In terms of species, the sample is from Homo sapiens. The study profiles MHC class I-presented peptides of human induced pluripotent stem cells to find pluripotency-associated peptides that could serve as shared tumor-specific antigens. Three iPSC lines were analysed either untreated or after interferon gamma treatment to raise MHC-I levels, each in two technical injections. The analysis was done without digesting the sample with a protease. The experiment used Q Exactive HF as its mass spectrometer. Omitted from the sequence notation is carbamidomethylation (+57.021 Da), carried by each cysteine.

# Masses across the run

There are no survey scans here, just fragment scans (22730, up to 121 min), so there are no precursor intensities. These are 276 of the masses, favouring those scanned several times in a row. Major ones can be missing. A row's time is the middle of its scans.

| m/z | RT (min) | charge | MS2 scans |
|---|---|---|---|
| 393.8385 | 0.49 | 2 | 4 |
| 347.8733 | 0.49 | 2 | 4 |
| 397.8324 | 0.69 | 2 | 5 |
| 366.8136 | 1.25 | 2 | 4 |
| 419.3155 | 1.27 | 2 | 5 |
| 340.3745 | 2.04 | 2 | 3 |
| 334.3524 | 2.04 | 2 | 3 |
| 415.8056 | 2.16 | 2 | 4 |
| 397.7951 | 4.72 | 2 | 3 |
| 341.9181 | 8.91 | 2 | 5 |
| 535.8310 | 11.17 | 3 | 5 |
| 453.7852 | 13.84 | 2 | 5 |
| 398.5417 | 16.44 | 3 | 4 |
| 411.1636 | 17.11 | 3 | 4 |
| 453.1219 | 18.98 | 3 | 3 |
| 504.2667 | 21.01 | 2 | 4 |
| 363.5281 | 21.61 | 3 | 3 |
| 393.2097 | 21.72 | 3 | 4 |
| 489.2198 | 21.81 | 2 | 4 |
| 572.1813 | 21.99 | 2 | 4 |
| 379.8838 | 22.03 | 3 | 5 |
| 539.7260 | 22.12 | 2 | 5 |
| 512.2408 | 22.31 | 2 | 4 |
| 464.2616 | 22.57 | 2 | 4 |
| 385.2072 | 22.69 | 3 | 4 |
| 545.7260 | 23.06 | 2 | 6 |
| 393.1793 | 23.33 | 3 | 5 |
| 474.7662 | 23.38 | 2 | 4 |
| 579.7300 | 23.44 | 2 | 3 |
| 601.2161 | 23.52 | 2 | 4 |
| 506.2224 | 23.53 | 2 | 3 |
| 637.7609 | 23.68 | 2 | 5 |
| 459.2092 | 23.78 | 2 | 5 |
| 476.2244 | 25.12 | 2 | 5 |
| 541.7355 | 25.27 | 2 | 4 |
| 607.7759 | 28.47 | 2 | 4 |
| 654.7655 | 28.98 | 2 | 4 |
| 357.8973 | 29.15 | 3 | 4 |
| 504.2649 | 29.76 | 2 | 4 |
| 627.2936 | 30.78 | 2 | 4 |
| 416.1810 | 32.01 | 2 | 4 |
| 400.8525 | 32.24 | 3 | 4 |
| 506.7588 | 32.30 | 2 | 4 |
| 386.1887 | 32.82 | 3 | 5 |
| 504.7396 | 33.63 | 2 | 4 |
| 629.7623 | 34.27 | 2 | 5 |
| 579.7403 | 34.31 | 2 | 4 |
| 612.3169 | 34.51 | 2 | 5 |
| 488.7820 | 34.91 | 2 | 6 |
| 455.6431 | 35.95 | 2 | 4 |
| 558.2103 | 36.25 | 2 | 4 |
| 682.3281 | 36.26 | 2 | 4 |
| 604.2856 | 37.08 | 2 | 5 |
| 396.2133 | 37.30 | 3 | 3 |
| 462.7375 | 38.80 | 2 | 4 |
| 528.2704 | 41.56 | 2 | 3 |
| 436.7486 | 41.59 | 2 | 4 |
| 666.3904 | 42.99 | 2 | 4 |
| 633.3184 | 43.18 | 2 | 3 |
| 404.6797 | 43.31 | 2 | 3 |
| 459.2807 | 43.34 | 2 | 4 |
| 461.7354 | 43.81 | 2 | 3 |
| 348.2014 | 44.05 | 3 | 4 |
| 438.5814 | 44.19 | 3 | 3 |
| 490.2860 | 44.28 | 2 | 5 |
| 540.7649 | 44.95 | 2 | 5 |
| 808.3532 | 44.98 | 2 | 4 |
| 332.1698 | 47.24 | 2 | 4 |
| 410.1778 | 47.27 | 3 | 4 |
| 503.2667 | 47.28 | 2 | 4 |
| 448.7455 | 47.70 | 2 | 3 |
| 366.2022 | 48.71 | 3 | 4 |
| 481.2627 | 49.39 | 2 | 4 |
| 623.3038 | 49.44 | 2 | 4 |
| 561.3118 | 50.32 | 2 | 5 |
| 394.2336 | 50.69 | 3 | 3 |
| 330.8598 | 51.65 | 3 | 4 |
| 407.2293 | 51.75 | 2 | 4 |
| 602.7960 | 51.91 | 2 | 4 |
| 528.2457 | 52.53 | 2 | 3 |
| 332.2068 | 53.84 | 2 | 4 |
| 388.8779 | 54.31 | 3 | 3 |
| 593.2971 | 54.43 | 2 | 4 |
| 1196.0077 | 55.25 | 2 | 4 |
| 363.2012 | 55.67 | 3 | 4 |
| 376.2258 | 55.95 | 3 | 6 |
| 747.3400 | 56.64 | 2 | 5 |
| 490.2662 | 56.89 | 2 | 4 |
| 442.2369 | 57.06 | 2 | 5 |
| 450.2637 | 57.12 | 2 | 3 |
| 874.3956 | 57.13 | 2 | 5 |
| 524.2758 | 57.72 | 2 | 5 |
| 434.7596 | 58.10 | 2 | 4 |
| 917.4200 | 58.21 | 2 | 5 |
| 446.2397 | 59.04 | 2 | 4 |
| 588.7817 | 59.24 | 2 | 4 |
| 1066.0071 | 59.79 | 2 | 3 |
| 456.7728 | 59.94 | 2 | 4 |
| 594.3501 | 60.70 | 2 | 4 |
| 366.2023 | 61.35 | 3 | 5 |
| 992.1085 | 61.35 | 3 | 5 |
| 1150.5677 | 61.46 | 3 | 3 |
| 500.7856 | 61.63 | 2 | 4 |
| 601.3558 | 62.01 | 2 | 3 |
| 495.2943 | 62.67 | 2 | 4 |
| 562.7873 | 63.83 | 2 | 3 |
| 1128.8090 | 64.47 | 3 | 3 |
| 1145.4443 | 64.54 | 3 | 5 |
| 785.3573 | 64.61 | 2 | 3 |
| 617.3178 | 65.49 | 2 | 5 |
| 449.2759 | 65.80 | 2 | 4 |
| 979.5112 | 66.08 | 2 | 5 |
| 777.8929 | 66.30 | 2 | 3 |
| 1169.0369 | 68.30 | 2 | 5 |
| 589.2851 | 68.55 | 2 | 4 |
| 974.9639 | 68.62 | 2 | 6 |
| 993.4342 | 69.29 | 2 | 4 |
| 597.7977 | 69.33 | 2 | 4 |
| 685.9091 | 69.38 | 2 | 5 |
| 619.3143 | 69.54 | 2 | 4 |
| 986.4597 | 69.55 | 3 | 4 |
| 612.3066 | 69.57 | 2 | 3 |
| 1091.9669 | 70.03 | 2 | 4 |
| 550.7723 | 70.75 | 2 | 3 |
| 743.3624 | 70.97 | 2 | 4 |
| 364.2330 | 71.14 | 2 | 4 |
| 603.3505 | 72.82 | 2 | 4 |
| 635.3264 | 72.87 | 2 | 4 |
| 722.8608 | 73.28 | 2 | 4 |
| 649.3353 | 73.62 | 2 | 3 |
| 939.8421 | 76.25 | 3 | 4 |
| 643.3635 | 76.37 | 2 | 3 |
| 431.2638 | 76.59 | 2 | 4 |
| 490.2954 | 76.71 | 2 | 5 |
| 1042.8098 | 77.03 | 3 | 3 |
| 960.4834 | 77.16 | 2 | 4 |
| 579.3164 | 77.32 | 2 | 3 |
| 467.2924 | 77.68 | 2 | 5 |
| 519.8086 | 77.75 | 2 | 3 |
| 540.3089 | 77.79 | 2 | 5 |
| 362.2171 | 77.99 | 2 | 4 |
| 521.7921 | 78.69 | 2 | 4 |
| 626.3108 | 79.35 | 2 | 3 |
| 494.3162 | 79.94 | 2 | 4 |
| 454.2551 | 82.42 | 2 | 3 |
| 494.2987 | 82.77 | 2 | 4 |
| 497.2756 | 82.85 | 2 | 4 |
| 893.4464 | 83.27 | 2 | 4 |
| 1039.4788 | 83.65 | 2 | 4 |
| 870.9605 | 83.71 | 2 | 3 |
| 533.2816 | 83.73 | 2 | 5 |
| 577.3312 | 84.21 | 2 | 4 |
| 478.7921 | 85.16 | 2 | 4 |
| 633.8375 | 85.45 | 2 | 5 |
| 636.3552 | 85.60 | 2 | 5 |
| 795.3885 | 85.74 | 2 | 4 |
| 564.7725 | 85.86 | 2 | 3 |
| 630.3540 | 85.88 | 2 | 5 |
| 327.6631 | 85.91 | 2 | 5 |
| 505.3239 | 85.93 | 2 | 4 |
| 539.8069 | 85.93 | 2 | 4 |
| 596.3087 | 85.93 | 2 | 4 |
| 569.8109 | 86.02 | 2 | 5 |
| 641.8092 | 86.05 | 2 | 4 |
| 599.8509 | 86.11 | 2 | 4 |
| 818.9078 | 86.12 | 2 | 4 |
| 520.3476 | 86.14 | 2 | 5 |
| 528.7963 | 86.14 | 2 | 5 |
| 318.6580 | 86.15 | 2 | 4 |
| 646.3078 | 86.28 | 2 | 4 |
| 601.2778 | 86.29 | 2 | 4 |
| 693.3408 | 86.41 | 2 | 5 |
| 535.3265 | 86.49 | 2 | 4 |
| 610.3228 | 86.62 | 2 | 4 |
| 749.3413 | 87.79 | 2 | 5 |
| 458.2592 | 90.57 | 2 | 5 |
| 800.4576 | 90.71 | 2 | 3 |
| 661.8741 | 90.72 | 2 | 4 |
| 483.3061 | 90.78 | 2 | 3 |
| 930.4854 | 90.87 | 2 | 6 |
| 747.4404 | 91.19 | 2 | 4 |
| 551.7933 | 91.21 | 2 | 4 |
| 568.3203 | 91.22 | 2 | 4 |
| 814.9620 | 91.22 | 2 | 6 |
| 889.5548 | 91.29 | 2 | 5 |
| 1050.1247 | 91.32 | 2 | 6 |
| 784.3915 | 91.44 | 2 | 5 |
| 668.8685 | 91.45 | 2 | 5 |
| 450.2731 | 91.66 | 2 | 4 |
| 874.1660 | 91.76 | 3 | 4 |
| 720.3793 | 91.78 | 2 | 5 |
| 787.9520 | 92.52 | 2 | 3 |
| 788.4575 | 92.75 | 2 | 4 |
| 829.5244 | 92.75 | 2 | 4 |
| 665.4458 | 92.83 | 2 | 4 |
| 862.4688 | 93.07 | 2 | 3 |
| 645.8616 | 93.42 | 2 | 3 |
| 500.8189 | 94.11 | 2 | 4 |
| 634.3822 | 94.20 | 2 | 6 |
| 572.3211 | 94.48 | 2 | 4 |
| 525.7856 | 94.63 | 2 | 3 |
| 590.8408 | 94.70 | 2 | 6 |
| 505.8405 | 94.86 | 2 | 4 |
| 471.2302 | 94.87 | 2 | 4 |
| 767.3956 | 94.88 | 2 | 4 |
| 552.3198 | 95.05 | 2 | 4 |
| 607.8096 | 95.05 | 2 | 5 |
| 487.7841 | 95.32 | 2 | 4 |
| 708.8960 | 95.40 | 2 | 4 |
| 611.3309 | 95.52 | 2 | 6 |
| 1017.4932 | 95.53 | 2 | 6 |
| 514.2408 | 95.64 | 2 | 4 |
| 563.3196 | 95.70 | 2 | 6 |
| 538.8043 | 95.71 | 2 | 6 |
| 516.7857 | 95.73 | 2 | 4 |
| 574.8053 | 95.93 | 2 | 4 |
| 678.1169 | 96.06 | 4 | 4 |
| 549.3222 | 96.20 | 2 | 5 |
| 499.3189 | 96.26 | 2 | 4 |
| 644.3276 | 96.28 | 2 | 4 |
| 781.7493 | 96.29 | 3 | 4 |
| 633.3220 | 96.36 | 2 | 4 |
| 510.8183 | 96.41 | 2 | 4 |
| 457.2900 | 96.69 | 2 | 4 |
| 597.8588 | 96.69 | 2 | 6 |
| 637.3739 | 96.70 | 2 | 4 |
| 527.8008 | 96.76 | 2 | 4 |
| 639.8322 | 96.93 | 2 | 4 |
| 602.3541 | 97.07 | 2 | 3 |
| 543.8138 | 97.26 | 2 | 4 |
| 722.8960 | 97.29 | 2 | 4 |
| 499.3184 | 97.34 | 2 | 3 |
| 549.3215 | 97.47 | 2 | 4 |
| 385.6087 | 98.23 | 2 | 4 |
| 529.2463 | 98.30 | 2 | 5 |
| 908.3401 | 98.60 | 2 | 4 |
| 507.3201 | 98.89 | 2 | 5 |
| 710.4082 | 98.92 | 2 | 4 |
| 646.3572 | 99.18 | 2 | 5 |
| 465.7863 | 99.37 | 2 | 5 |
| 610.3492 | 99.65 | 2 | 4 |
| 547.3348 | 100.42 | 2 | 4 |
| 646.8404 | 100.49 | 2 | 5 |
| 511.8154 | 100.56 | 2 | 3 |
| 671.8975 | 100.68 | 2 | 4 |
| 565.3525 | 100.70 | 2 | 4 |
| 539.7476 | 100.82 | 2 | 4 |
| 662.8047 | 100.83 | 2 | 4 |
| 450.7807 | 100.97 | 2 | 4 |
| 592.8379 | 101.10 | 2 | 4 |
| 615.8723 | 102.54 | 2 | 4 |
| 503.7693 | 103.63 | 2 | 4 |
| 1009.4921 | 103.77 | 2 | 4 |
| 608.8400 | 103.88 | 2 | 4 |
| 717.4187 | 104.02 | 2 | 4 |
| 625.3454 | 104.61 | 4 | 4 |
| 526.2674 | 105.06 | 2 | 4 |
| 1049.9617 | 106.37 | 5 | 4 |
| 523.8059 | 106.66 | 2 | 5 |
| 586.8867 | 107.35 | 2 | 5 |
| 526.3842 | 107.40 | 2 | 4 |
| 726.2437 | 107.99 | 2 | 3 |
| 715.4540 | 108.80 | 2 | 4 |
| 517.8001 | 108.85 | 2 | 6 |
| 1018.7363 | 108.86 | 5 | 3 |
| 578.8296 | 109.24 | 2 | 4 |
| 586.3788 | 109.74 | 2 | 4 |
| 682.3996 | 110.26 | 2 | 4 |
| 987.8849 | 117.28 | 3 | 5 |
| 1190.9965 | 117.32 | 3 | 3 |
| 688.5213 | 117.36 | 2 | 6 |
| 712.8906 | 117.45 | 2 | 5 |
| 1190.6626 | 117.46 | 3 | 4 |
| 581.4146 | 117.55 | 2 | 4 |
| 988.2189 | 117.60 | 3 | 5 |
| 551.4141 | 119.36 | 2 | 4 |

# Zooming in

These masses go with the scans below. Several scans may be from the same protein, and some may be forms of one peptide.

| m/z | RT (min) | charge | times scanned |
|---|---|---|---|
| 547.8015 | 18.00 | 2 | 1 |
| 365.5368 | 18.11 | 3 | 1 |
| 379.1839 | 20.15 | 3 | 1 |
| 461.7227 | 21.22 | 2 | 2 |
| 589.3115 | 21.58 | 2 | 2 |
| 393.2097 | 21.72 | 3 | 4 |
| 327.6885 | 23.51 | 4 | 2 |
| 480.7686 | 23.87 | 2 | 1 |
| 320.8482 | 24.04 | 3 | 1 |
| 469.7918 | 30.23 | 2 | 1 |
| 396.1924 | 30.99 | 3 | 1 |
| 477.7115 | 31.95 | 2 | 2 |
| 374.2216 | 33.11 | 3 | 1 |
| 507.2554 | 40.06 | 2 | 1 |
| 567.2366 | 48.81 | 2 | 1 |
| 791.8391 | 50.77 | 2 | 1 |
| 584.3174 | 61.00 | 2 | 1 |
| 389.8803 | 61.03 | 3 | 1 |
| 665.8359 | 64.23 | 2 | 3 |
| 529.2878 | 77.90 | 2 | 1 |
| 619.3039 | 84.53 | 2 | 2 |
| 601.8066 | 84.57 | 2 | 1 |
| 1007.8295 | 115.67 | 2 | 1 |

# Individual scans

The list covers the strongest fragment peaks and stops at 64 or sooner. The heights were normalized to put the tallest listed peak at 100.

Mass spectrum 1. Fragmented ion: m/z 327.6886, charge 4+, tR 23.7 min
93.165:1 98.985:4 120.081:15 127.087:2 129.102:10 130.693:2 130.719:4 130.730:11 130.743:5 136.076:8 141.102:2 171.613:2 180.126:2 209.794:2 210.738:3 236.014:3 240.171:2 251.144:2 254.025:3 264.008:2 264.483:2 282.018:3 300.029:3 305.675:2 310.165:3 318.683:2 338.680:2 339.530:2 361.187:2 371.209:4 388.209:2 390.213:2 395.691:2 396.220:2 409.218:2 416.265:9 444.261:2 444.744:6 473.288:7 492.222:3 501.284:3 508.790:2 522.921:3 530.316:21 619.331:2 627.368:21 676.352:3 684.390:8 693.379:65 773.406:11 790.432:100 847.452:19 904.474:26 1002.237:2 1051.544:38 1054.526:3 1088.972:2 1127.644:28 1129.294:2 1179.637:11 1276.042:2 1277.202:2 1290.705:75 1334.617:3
Candidate sequences:
1. KKFGGPGARARY (0.99)
Peak assignments:
mz,ion
120.081,imm F
129.102,b2++
136.076,imm Y
240.171,b2-NH3
251.144,b5-NH3++
318.683,y5++
338.680,y6-NH3++
390.213,int KFGG
409.218,y3
444.261,b4-NH3
501.284,b5-NH3
619.331,y5-NH3
676.352,y6-NH3
693.379,y6
773.406,y7-NH3
790.432,y7
847.452,y8
904.474,y9
1051.544,y10
1179.637,y11

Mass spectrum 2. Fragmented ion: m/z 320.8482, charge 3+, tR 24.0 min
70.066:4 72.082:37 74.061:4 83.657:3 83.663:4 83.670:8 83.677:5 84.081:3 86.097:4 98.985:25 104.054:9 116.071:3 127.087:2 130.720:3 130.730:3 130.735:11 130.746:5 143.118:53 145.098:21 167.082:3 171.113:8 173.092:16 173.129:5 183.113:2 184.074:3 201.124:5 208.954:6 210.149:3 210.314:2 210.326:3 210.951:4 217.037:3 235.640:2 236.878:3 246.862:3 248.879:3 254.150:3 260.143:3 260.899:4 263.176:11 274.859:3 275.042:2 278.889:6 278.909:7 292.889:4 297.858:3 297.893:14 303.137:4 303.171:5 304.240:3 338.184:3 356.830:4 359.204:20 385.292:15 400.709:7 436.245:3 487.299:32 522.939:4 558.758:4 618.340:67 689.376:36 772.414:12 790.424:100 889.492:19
Candidate sequences:
1. AVTAMKSRP (0.99)
Peak assignments:
mz,ion
70.066,imm P
72.082,imm V
74.061,imm T
84.081,imm K-NH3
104.054,imm M
116.071,y1
143.118,a2
145.098,int TA-CO
171.113,b2
173.092,int TA
173.129,int VT-CO
183.113,int VT-H2O
201.124,int VT
235.640,y4-NH3++
254.150,b3-H2O
260.143,int MK
359.204,y3
436.245,y8-H2O++
487.299,y4
618.340,y5
772.414,y7-H2O
790.424,y7
889.492,y8

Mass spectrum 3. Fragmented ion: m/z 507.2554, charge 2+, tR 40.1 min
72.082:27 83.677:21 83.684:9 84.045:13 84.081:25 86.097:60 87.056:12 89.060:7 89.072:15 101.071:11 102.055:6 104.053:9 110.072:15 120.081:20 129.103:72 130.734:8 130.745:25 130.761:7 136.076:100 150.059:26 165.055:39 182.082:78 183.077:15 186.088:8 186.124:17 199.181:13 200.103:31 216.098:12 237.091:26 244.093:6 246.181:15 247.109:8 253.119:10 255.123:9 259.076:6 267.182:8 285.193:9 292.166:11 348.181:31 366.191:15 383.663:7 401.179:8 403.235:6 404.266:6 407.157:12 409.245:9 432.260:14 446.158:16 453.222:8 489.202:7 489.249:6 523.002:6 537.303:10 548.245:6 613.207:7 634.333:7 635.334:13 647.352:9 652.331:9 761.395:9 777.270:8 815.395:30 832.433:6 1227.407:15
Candidate sequences:
1. GKVFSQNAY (0.99)
Peak assignments:
mz,ion
72.082,imm V
84.045,imm Q-NH3
84.081,imm K-NH3
87.056,imm N
101.071,imm Q
120.081,imm F
136.076,imm Y
182.082,y1
186.124,b2
253.119,y2
267.182,b3-H2O
285.193,b3
401.179,int SQNA
404.266,a4
432.260,b4
647.352,b6
761.395,b7
832.433,b8

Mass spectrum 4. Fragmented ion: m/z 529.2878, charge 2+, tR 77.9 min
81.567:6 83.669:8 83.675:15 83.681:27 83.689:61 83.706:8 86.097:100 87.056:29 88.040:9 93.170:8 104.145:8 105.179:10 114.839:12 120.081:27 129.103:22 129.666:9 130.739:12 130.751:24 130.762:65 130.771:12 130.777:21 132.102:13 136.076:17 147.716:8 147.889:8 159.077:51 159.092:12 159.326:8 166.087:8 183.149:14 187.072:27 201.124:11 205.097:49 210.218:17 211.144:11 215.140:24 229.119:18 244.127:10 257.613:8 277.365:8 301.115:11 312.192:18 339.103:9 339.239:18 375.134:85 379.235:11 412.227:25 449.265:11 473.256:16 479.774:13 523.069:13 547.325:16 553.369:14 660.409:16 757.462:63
Candidate sequences:
1. DANPLKTLW (0.99)
Peak assignments:
mz,ion
86.097,imm L/I
87.056,imm N
88.040,a1
159.077,a2
159.092,imm W
187.072,b2
205.097,y1
301.115,b3
339.239,int PLK
379.235,y6++
547.325,y4
553.369,int PLKTL
660.409,y5
757.462,y6

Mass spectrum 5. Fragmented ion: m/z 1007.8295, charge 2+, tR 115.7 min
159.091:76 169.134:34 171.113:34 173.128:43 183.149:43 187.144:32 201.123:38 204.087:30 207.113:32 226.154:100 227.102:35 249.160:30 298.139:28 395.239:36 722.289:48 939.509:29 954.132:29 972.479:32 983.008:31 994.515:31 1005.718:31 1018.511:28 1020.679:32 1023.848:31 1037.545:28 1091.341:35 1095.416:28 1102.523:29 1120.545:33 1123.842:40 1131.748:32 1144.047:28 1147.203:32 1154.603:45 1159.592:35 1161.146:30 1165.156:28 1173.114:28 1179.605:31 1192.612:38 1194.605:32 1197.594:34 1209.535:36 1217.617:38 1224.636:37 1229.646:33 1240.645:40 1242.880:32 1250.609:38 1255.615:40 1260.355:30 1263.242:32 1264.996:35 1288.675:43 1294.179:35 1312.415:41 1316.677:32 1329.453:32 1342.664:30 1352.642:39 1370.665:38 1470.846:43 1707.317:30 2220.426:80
Candidate sequences: none found

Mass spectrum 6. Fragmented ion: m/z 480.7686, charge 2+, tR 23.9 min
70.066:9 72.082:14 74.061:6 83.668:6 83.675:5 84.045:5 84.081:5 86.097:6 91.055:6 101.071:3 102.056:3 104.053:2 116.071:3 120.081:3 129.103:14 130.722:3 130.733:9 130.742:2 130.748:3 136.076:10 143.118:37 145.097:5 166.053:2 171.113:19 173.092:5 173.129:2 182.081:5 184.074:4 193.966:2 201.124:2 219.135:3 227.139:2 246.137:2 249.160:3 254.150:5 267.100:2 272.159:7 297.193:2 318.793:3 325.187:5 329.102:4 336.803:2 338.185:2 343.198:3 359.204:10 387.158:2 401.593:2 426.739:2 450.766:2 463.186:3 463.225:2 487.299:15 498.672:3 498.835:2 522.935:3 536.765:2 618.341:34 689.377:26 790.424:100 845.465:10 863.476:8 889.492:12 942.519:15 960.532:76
The same neutral mass as scan 2, in a different charge state and at about the same time. The peaks in common include that scan's b2, y1, y3, y4, y5, y7 and y8.
Candidate sequences:
1. AVTAMKSRP (0.99)
Peak assignments:
mz,ion
70.066,imm P
72.082,imm V
74.061,imm T
84.081,imm K-NH3
104.053,imm M
116.071,y1
143.118,a2
145.097,int TA-CO
171.113,b2
173.092,int TA
173.129,int VT-CO
201.124,int VT
254.150,b3-H2O
272.159,b3
325.187,b4-H2O
343.198,b4
359.204,y3
487.299,y4
618.341,y5
790.424,y7
845.465,b8
889.492,y8
960.532,precursor

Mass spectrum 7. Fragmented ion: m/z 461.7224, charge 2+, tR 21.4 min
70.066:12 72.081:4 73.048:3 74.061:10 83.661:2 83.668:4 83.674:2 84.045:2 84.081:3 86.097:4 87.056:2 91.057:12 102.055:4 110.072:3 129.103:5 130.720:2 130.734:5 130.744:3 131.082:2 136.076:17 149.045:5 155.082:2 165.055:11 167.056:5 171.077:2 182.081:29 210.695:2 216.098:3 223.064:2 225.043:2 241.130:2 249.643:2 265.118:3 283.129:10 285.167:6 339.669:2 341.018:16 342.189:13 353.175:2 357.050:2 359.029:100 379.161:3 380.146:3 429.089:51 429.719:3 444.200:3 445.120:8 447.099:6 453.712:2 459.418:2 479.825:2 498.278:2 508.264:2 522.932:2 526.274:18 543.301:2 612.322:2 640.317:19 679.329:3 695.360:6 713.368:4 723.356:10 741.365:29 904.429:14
Candidate sequences:
1. GPQRSNTY (0.85)
2. GPRQSNTY (0.15)
Two adjacent residues could be the other way round.
Peak assignments (best match):
mz,ion
70.066,imm P
74.061,imm T
84.045,imm Q-NH3
87.056,imm N
136.076,imm Y
155.082,b2
182.081,y1
265.118,y2-H2O
283.129,y2
379.161,y3-H2O
380.146,y3-NH3
498.278,a5
508.264,b5-H2O
526.274,b5
612.322,a6
640.317,b6
713.368,a7
723.356,b7-H2O
741.365,b7

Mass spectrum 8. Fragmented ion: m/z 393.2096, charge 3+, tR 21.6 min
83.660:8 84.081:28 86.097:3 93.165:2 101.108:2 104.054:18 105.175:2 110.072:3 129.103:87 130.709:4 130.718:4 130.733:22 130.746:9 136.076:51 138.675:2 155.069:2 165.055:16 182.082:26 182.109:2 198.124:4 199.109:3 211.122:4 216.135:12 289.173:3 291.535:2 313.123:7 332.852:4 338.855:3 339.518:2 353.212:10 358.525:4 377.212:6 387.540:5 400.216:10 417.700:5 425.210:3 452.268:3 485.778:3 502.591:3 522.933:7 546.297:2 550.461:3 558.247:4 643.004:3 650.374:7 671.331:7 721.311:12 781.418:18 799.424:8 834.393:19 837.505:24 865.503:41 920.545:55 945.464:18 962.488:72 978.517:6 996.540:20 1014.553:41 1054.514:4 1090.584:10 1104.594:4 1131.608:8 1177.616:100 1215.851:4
Candidate sequences:
1. SKKIDRHMY (0.99)
Peak assignments:
mz,ion
84.081,imm K-NH3
86.097,imm L/I
101.108,imm K
104.054,imm M
110.072,imm H
136.076,imm Y
182.082,y1
198.124,b2-H2O
199.109,b2-NH3
216.135,b2
313.123,y2
387.540,precursor-NH3+++
417.700,y6++
425.210,int RHM
721.311,y5
834.393,y6
837.505,a7
865.503,b7
945.464,y7-NH3
962.488,y7
996.540,b8
1090.584,y8
1177.616,precursor

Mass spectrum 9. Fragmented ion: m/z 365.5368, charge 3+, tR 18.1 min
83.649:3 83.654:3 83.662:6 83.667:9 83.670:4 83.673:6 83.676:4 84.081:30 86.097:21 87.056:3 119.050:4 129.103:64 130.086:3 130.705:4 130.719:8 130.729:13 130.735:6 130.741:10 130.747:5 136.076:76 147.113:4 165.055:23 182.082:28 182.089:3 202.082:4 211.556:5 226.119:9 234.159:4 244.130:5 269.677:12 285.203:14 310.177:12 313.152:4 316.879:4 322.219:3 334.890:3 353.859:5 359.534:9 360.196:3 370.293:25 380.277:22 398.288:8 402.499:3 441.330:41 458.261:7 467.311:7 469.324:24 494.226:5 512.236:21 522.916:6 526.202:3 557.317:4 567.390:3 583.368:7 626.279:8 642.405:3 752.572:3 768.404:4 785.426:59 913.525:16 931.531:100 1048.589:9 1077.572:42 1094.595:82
Candidate sequences:
1. RKIANSDKY (0.99)
Peak assignments:
mz,ion
84.081,imm K-NH3
86.097,imm L/I
87.056,imm N
136.076,imm Y
182.082,y1
285.203,b2
310.177,y2
359.534,precursor-H2O+++
370.293,a3
380.277,b3-H2O
398.288,b3
441.330,a4
469.324,b4
494.226,y4-H2O
512.236,y4
583.368,b5
626.279,y5
768.404,b7-NH3
785.426,b7
913.525,b8
1094.595,precursor

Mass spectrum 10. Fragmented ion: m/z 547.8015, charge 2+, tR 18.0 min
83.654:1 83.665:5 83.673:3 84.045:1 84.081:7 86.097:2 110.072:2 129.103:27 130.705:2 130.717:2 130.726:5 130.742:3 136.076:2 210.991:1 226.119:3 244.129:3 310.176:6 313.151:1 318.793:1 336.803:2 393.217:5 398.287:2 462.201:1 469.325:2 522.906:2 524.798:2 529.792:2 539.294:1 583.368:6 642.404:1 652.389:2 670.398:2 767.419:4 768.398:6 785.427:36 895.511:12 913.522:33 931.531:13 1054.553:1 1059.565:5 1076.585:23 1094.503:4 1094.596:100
Same neutral mass as scan 9, in a different charge state and at about the same time. Recurring here: that scan's b3, b4, b5, b7, b8 and y2.
Candidate sequences:
1. RKIANSDKY (0.99)
Peak assignments:
mz,ion
84.081,imm K-NH3
86.097,imm L/I
136.076,imm Y
310.176,y2
393.217,b7++
398.287,b3
469.325,b4
539.294,precursor-NH3++
583.368,b5
642.404,a6
652.389,b6-H2O
670.398,b6
767.419,b7-H2O
768.398,b7-NH3
785.427,b7
895.511,b8-H2O
913.522,b8
1094.596,precursor

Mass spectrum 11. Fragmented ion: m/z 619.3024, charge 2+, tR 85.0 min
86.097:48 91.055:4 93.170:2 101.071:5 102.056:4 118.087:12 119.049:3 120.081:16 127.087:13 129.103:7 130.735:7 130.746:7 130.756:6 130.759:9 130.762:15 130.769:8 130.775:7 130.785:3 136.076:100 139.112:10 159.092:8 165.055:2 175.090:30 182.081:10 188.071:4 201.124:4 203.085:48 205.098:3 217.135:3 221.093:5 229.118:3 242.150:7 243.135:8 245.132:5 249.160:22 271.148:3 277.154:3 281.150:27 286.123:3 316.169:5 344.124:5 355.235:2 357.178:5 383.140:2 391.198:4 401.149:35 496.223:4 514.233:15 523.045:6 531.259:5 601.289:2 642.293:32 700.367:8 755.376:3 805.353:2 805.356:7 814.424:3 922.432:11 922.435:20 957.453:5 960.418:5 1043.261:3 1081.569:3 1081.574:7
Candidate sequences:
1. AMLPGMDLQYV (0.99)
Peak assignments:
mz,ion
86.097,imm L/I
101.071,imm Q
118.087,y1
136.076,imm Y
175.090,a2
201.124,int DL-CO
203.085,b2
229.118,int DL
242.150,int LQ
245.132,int ML
281.150,y2
286.123,int PGM
316.169,b3
357.178,int DLQ
391.198,y3-H2O
401.149,int PGMD
514.233,int PGMDL
601.289,b6
642.293,int PGMDLQ
922.435,y8
957.453,b9

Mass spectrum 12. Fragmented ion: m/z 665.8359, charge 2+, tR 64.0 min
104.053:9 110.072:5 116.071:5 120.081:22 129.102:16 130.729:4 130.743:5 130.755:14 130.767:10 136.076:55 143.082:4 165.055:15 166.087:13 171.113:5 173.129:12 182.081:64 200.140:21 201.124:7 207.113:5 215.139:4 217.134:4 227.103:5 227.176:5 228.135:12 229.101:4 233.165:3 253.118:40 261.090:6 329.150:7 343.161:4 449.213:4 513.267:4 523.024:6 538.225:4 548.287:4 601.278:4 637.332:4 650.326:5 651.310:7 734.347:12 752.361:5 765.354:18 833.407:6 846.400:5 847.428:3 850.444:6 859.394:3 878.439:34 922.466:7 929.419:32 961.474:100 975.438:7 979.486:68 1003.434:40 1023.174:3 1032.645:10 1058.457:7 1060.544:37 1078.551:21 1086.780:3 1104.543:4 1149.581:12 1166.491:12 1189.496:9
Candidate sequences:
1. NLDAVHDITVAY (0.99)
Peak assignments:
mz,ion
110.072,imm H
136.076,imm Y
171.113,int AV
173.129,int TV-CO
182.081,y1
200.140,a2
201.124,int TV
215.139,int IT
228.135,b2
253.118,y2
343.161,b3
513.267,b5
650.326,b6
765.354,b7
850.444,a8
878.439,b8
961.474,b9-H2O
979.486,b9
1060.544,b10-H2O
1078.551,b10
1149.581,b11

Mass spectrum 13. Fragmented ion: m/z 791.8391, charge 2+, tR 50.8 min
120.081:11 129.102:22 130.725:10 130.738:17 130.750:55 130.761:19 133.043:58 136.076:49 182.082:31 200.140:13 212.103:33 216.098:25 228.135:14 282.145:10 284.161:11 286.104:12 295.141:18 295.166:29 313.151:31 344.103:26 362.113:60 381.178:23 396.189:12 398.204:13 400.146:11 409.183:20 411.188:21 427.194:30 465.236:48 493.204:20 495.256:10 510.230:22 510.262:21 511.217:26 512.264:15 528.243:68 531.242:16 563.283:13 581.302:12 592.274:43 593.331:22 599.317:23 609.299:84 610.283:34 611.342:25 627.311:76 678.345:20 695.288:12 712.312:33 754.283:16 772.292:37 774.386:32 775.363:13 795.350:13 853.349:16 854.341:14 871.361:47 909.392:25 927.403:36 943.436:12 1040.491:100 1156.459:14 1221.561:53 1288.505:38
Candidate sequences:
1. NSCPPSEVSDTNLY (0.90)
Peak assignments:
mz,ion
133.043,imm C(cam)
136.076,imm Y
182.082,y1
282.145,int PPS
295.166,y2
344.103,b3-H2O
362.113,b3
411.188,int PPSE
510.262,y4
695.288,y6-NH3
712.312,y6
754.283,b7-H2O
772.292,b7
853.349,b8-H2O
854.341,b8-NH3
871.361,b8
1156.459,b11-H2O
1221.561,y11
1288.505,b12

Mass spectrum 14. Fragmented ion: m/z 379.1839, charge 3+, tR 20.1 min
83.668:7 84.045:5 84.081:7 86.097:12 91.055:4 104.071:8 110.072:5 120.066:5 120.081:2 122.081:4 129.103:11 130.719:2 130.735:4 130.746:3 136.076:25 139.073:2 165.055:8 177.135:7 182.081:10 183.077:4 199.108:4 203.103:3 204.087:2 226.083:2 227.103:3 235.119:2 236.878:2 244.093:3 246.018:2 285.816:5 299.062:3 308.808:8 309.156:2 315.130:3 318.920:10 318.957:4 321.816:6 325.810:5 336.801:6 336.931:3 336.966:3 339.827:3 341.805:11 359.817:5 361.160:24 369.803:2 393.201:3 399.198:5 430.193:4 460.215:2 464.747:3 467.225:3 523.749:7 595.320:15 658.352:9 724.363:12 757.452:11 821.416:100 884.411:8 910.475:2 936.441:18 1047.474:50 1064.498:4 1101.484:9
Candidate sequences:
1. AQDPEKREY (0.99)
Peak assignments:
mz,ion
84.045,imm E-H2O
84.081,imm K-NH3
136.076,imm Y
182.081,y1
183.077,b2-NH3
199.108,int PE-CO
227.103,int PE
244.093,int QD
315.130,b3
460.215,y7-NH3++
467.225,y3
523.749,y8-H2O++
595.320,y4
724.363,y5
821.416,y6
936.441,y7
1047.474,y8-NH3
1064.498,y8

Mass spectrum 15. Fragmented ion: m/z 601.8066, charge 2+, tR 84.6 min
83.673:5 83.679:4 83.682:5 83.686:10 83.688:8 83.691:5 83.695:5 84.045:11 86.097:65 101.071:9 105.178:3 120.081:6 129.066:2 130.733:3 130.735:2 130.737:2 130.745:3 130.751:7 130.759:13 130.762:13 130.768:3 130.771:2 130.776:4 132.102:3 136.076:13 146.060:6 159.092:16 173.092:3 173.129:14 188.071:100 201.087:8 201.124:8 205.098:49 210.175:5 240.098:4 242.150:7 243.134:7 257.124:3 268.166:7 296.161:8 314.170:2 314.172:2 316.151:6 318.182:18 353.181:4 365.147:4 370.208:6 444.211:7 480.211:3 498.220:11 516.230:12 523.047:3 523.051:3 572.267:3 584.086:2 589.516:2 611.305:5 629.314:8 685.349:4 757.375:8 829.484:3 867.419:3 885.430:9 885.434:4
Candidate sequences:
1. EAISDLQQLW (0.99)
Peak assignments:
mz,ion
84.045,imm E-H2O
86.097,imm L/I
101.071,imm Q
159.092,imm W
173.092,a2
201.087,b2
205.098,y1
296.161,b3-H2O
314.172,b3
316.151,int ISD
318.182,y2
370.208,int LQQ
444.211,int SDLQ
498.220,b5-H2O
516.230,b5
611.305,b6-H2O
629.314,b6
757.375,b7
867.419,b8-H2O
885.430,b8

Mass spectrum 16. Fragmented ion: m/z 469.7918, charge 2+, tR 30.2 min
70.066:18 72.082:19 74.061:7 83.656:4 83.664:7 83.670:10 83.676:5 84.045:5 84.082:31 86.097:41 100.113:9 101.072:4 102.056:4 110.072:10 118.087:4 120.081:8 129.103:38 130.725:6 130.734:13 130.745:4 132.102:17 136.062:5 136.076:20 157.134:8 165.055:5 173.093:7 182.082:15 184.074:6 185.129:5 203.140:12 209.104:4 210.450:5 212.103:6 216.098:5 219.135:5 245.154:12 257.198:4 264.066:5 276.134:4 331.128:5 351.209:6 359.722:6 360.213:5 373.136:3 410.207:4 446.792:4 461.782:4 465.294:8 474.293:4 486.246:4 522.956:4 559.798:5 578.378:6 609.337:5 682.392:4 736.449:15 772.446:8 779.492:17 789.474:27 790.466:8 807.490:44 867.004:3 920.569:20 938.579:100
Candidate sequences:
1. KKAHLGTAL (0.99)
Peak assignments:
mz,ion
74.061,imm T
84.082,imm K-NH3
86.097,imm L/I
110.072,imm H
132.102,y1
185.129,y2-H2O
203.140,y2
257.198,b2
359.722,b7-H2O++
360.213,b7-NH3++
465.294,b4
474.293,y5
578.378,b5
682.392,y7
736.449,b7
779.492,a8
789.474,b8-H2O
790.466,b8-NH3
807.490,b8
938.579,precursor

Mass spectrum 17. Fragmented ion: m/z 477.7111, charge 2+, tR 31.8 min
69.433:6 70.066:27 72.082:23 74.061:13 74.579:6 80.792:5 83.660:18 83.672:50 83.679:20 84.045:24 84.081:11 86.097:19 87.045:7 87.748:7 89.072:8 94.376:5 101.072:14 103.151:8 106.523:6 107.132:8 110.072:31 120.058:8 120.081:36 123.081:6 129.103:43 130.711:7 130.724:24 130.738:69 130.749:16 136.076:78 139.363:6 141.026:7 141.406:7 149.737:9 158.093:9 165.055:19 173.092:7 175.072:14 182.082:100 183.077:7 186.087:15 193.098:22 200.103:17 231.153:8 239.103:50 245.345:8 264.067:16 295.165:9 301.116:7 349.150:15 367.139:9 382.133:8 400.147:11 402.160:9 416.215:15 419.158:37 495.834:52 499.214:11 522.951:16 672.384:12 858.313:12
Candidate sequences: not identified

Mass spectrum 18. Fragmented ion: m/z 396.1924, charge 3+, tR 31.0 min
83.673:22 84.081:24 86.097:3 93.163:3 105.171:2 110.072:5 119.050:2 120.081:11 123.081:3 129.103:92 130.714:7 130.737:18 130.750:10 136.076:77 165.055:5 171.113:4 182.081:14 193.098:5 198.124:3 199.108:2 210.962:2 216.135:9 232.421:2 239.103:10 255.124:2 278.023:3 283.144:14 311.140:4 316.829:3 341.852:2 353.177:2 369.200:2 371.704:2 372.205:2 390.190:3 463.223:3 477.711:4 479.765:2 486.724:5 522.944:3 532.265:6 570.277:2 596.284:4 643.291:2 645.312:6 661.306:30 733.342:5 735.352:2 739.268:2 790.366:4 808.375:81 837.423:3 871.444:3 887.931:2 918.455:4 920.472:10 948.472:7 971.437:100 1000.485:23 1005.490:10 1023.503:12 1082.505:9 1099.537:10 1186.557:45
Candidate sequences:
1. SKYFERHGY (0.99)
Peak assignments:
mz,ion
84.081,imm K-NH3
110.072,imm H
120.081,imm F
136.076,imm Y
182.081,y1
198.124,b2-H2O
199.108,b2-NH3
216.135,b2
239.103,y2
255.124,b4-NH3++
283.144,int YF-CO
311.140,int YF
390.190,precursor-H2O+++
477.711,y7-NH3++
532.265,y4
570.277,int FERH
596.284,int YFER
643.291,y5-H2O
661.306,y5
790.366,y6-H2O
808.375,y6
920.472,a7
948.472,b7
971.437,y7
1005.490,b8
1082.505,y8-NH3
1099.537,y8

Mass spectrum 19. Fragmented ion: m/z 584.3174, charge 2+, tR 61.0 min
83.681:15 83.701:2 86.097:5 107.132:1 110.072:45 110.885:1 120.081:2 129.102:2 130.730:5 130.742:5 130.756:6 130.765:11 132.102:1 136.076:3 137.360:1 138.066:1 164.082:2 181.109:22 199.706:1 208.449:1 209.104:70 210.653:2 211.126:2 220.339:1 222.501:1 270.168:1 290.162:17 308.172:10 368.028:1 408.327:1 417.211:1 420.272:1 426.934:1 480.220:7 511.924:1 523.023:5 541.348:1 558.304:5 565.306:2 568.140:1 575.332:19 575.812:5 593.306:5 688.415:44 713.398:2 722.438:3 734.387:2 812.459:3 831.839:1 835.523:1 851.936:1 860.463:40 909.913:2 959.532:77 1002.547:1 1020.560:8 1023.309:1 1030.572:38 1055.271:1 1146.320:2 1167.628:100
Candidate sequences:
1. HAVGDIPGVRF (0.99)
Peak assignments:
mz,ion
86.097,imm L/I
110.072,imm H
120.081,imm F
181.109,a2
209.104,b2
290.162,b3-H2O
308.172,b3
480.220,b5
558.304,y5-NH3
565.306,a6
575.332,y5
593.306,b6
688.415,y6
860.463,y8
959.532,y9
1002.547,b10
1030.572,y10
1167.628,precursor

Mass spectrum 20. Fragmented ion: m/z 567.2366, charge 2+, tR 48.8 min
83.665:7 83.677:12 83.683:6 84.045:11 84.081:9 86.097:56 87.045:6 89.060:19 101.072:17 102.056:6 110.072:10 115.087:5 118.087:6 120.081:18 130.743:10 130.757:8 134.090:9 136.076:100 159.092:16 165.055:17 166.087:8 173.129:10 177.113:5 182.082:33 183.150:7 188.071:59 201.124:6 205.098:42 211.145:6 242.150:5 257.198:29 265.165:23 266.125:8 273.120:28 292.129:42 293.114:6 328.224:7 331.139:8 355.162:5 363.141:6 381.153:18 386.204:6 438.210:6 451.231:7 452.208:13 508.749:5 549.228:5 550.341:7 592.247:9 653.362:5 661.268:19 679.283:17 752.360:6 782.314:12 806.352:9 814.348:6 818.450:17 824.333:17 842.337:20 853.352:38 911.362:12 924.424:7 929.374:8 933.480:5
Candidate sequences:
1. HQDPNSYSW (0.99)
Peak assignments:
mz,ion
84.045,imm Q-NH3
101.072,imm Q
110.072,imm H
136.076,imm Y
159.092,imm W
205.098,y1
266.125,b2
292.129,y2
331.139,b6-H2O++
363.141,b3-H2O
381.153,b3
549.228,int PNSYS
592.247,b5
661.268,b6-H2O
679.283,b6
814.348,a7
824.333,b7-H2O
842.337,b7
911.362,b8-H2O
929.374,b8

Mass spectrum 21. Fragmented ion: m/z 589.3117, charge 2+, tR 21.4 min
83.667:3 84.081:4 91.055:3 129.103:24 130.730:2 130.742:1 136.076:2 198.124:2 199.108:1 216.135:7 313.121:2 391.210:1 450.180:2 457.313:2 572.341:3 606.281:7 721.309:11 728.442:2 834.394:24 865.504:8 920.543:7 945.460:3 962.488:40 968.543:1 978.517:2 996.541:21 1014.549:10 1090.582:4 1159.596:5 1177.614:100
Same neutral mass as scan 8, at another charge and at about the same time. The peaks in common include scan 8's b2, b7, b8, y2, y5, y6, y7 and y8.
Candidate sequences:
1. SKKIDRHMY (0.99)
Peak assignments:
mz,ion
84.081,imm K-NH3
136.076,imm Y
198.124,b2-H2O
199.108,b2-NH3
216.135,b2
313.121,y2
450.180,y3
457.313,b4
572.341,b5
606.281,y4
721.309,y5
728.442,b6
834.394,y6
865.504,b7
945.460,y7-NH3
962.488,y7
968.543,a8
996.541,b8
1090.582,y8
1177.614,precursor

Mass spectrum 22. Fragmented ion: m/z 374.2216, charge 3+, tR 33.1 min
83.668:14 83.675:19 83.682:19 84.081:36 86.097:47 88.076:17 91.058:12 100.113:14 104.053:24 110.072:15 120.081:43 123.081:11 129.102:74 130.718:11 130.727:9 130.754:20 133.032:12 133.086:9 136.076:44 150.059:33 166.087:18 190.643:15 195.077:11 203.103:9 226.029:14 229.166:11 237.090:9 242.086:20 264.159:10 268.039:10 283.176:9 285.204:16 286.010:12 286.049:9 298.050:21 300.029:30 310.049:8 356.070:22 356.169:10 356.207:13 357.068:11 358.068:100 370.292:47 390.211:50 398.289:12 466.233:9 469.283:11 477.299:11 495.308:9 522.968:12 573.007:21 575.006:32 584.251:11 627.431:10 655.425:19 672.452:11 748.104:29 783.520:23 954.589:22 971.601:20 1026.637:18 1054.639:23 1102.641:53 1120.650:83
Candidate sequences:
1. RKISGLKTSM (0.99)
Peak assignments:
mz,ion
84.081,imm K-NH3
86.097,imm L/I
104.053,imm M
150.059,y1
190.643,b3-H2O++
237.090,y2
285.204,b2
370.292,a3
398.289,b3
466.233,y4
477.299,b9-H2O++
627.431,a6
655.425,b6
783.520,b7
971.601,b9
1120.650,precursor

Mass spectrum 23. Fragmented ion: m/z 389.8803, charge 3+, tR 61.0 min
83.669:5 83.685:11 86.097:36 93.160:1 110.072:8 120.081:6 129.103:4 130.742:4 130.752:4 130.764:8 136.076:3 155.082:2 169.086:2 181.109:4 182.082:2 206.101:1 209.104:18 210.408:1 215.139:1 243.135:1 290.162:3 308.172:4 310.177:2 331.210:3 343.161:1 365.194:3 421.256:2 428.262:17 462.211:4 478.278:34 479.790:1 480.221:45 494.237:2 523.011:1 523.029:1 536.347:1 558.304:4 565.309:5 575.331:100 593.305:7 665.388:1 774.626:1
Same neutral mass as scan 19, in a different charge state and at about the same time. The peaks in common include scan 19's b2, b3, b5, b6 and y5.
Candidate sequences:
1. HAVGDIPGVRF (0.99)
Peak assignments:
mz,ion
86.097,imm L/I
110.072,imm H
120.081,imm F
155.082,int PG
181.109,a2
209.104,b2
290.162,b3-H2O
308.172,b3
343.161,int AVGD
365.194,b4
421.256,y3
462.211,b5-H2O
478.278,y4
480.221,b5
558.304,y5-NH3
565.309,a6
575.331,y5
593.305,b6

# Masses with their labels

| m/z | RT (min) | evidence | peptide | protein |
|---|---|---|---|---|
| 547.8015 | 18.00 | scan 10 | RKIANSDKY | KDM4A |
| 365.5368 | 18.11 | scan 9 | RKIANSDKY | KDM4A |
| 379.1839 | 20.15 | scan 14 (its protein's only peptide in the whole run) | AQDPEKREY | RFESD (rests on one peptide) |
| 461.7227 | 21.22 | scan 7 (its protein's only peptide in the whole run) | GPQRSNTY | LIN37 (rests on one peptide) |
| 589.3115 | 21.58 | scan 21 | SKKIDRHMY | RPL19 |
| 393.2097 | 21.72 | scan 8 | SKKIDRHMY | RPL19 |
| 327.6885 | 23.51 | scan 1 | KKFGGPGARARY | RPS16 |
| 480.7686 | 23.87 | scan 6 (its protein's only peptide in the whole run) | AVTAMKSRP | HIGD2A (rests on one peptide) |
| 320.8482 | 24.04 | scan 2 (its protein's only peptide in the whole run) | AVTAMKSRP | HIGD2A (rests on one peptide) |
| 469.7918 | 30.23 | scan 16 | KKAHLGTAL | RPS23 |
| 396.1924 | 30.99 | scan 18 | SKYFERHGY | RIGI |
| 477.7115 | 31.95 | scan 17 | unknown | - |
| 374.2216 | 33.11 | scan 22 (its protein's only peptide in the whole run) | RKISGLKTSM | POLR1D (rests on one peptide) |
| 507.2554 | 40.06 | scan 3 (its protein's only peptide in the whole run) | GKVFSQNAY | ZNF197 (rests on one peptide) |
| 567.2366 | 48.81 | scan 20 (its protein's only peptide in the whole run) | HQDPNSYSW | DMXL2 (rests on one peptide) |
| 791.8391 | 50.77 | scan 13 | NSCPPSEVSDTNLY | RIGI |
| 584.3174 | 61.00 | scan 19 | HAVGDIPGVRF | RPS23 |
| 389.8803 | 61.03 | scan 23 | HAVGDIPGVRF | RPS23 |
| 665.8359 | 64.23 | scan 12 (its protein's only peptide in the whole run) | NLDAVHDITVAY | LCLAT1 (rests on one peptide) |
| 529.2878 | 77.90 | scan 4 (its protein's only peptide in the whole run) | DANPLKTLW | NRROS (rests on one peptide) |
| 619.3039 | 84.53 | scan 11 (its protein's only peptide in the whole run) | AMLPGMDLQYV | POMGNT2 (rests on one peptide) |
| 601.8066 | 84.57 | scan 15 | EAISDLQQLW | SRP72 |
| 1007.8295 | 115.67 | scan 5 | unknown | - |

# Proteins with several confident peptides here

- Scans 13 and 18: 2 peptides of Antiviral innate immune response receptor RIG-I (RIGI, O95786). These scans cover residues 225-238 and 311-319 of its 925 residues.
- Scans 16, 19 and 23: 2 peptides of Small ribosomal subunit protein uS12 (RPS23, P62266). These scans cover residues 28-36 and 110-120 of its 143 residues.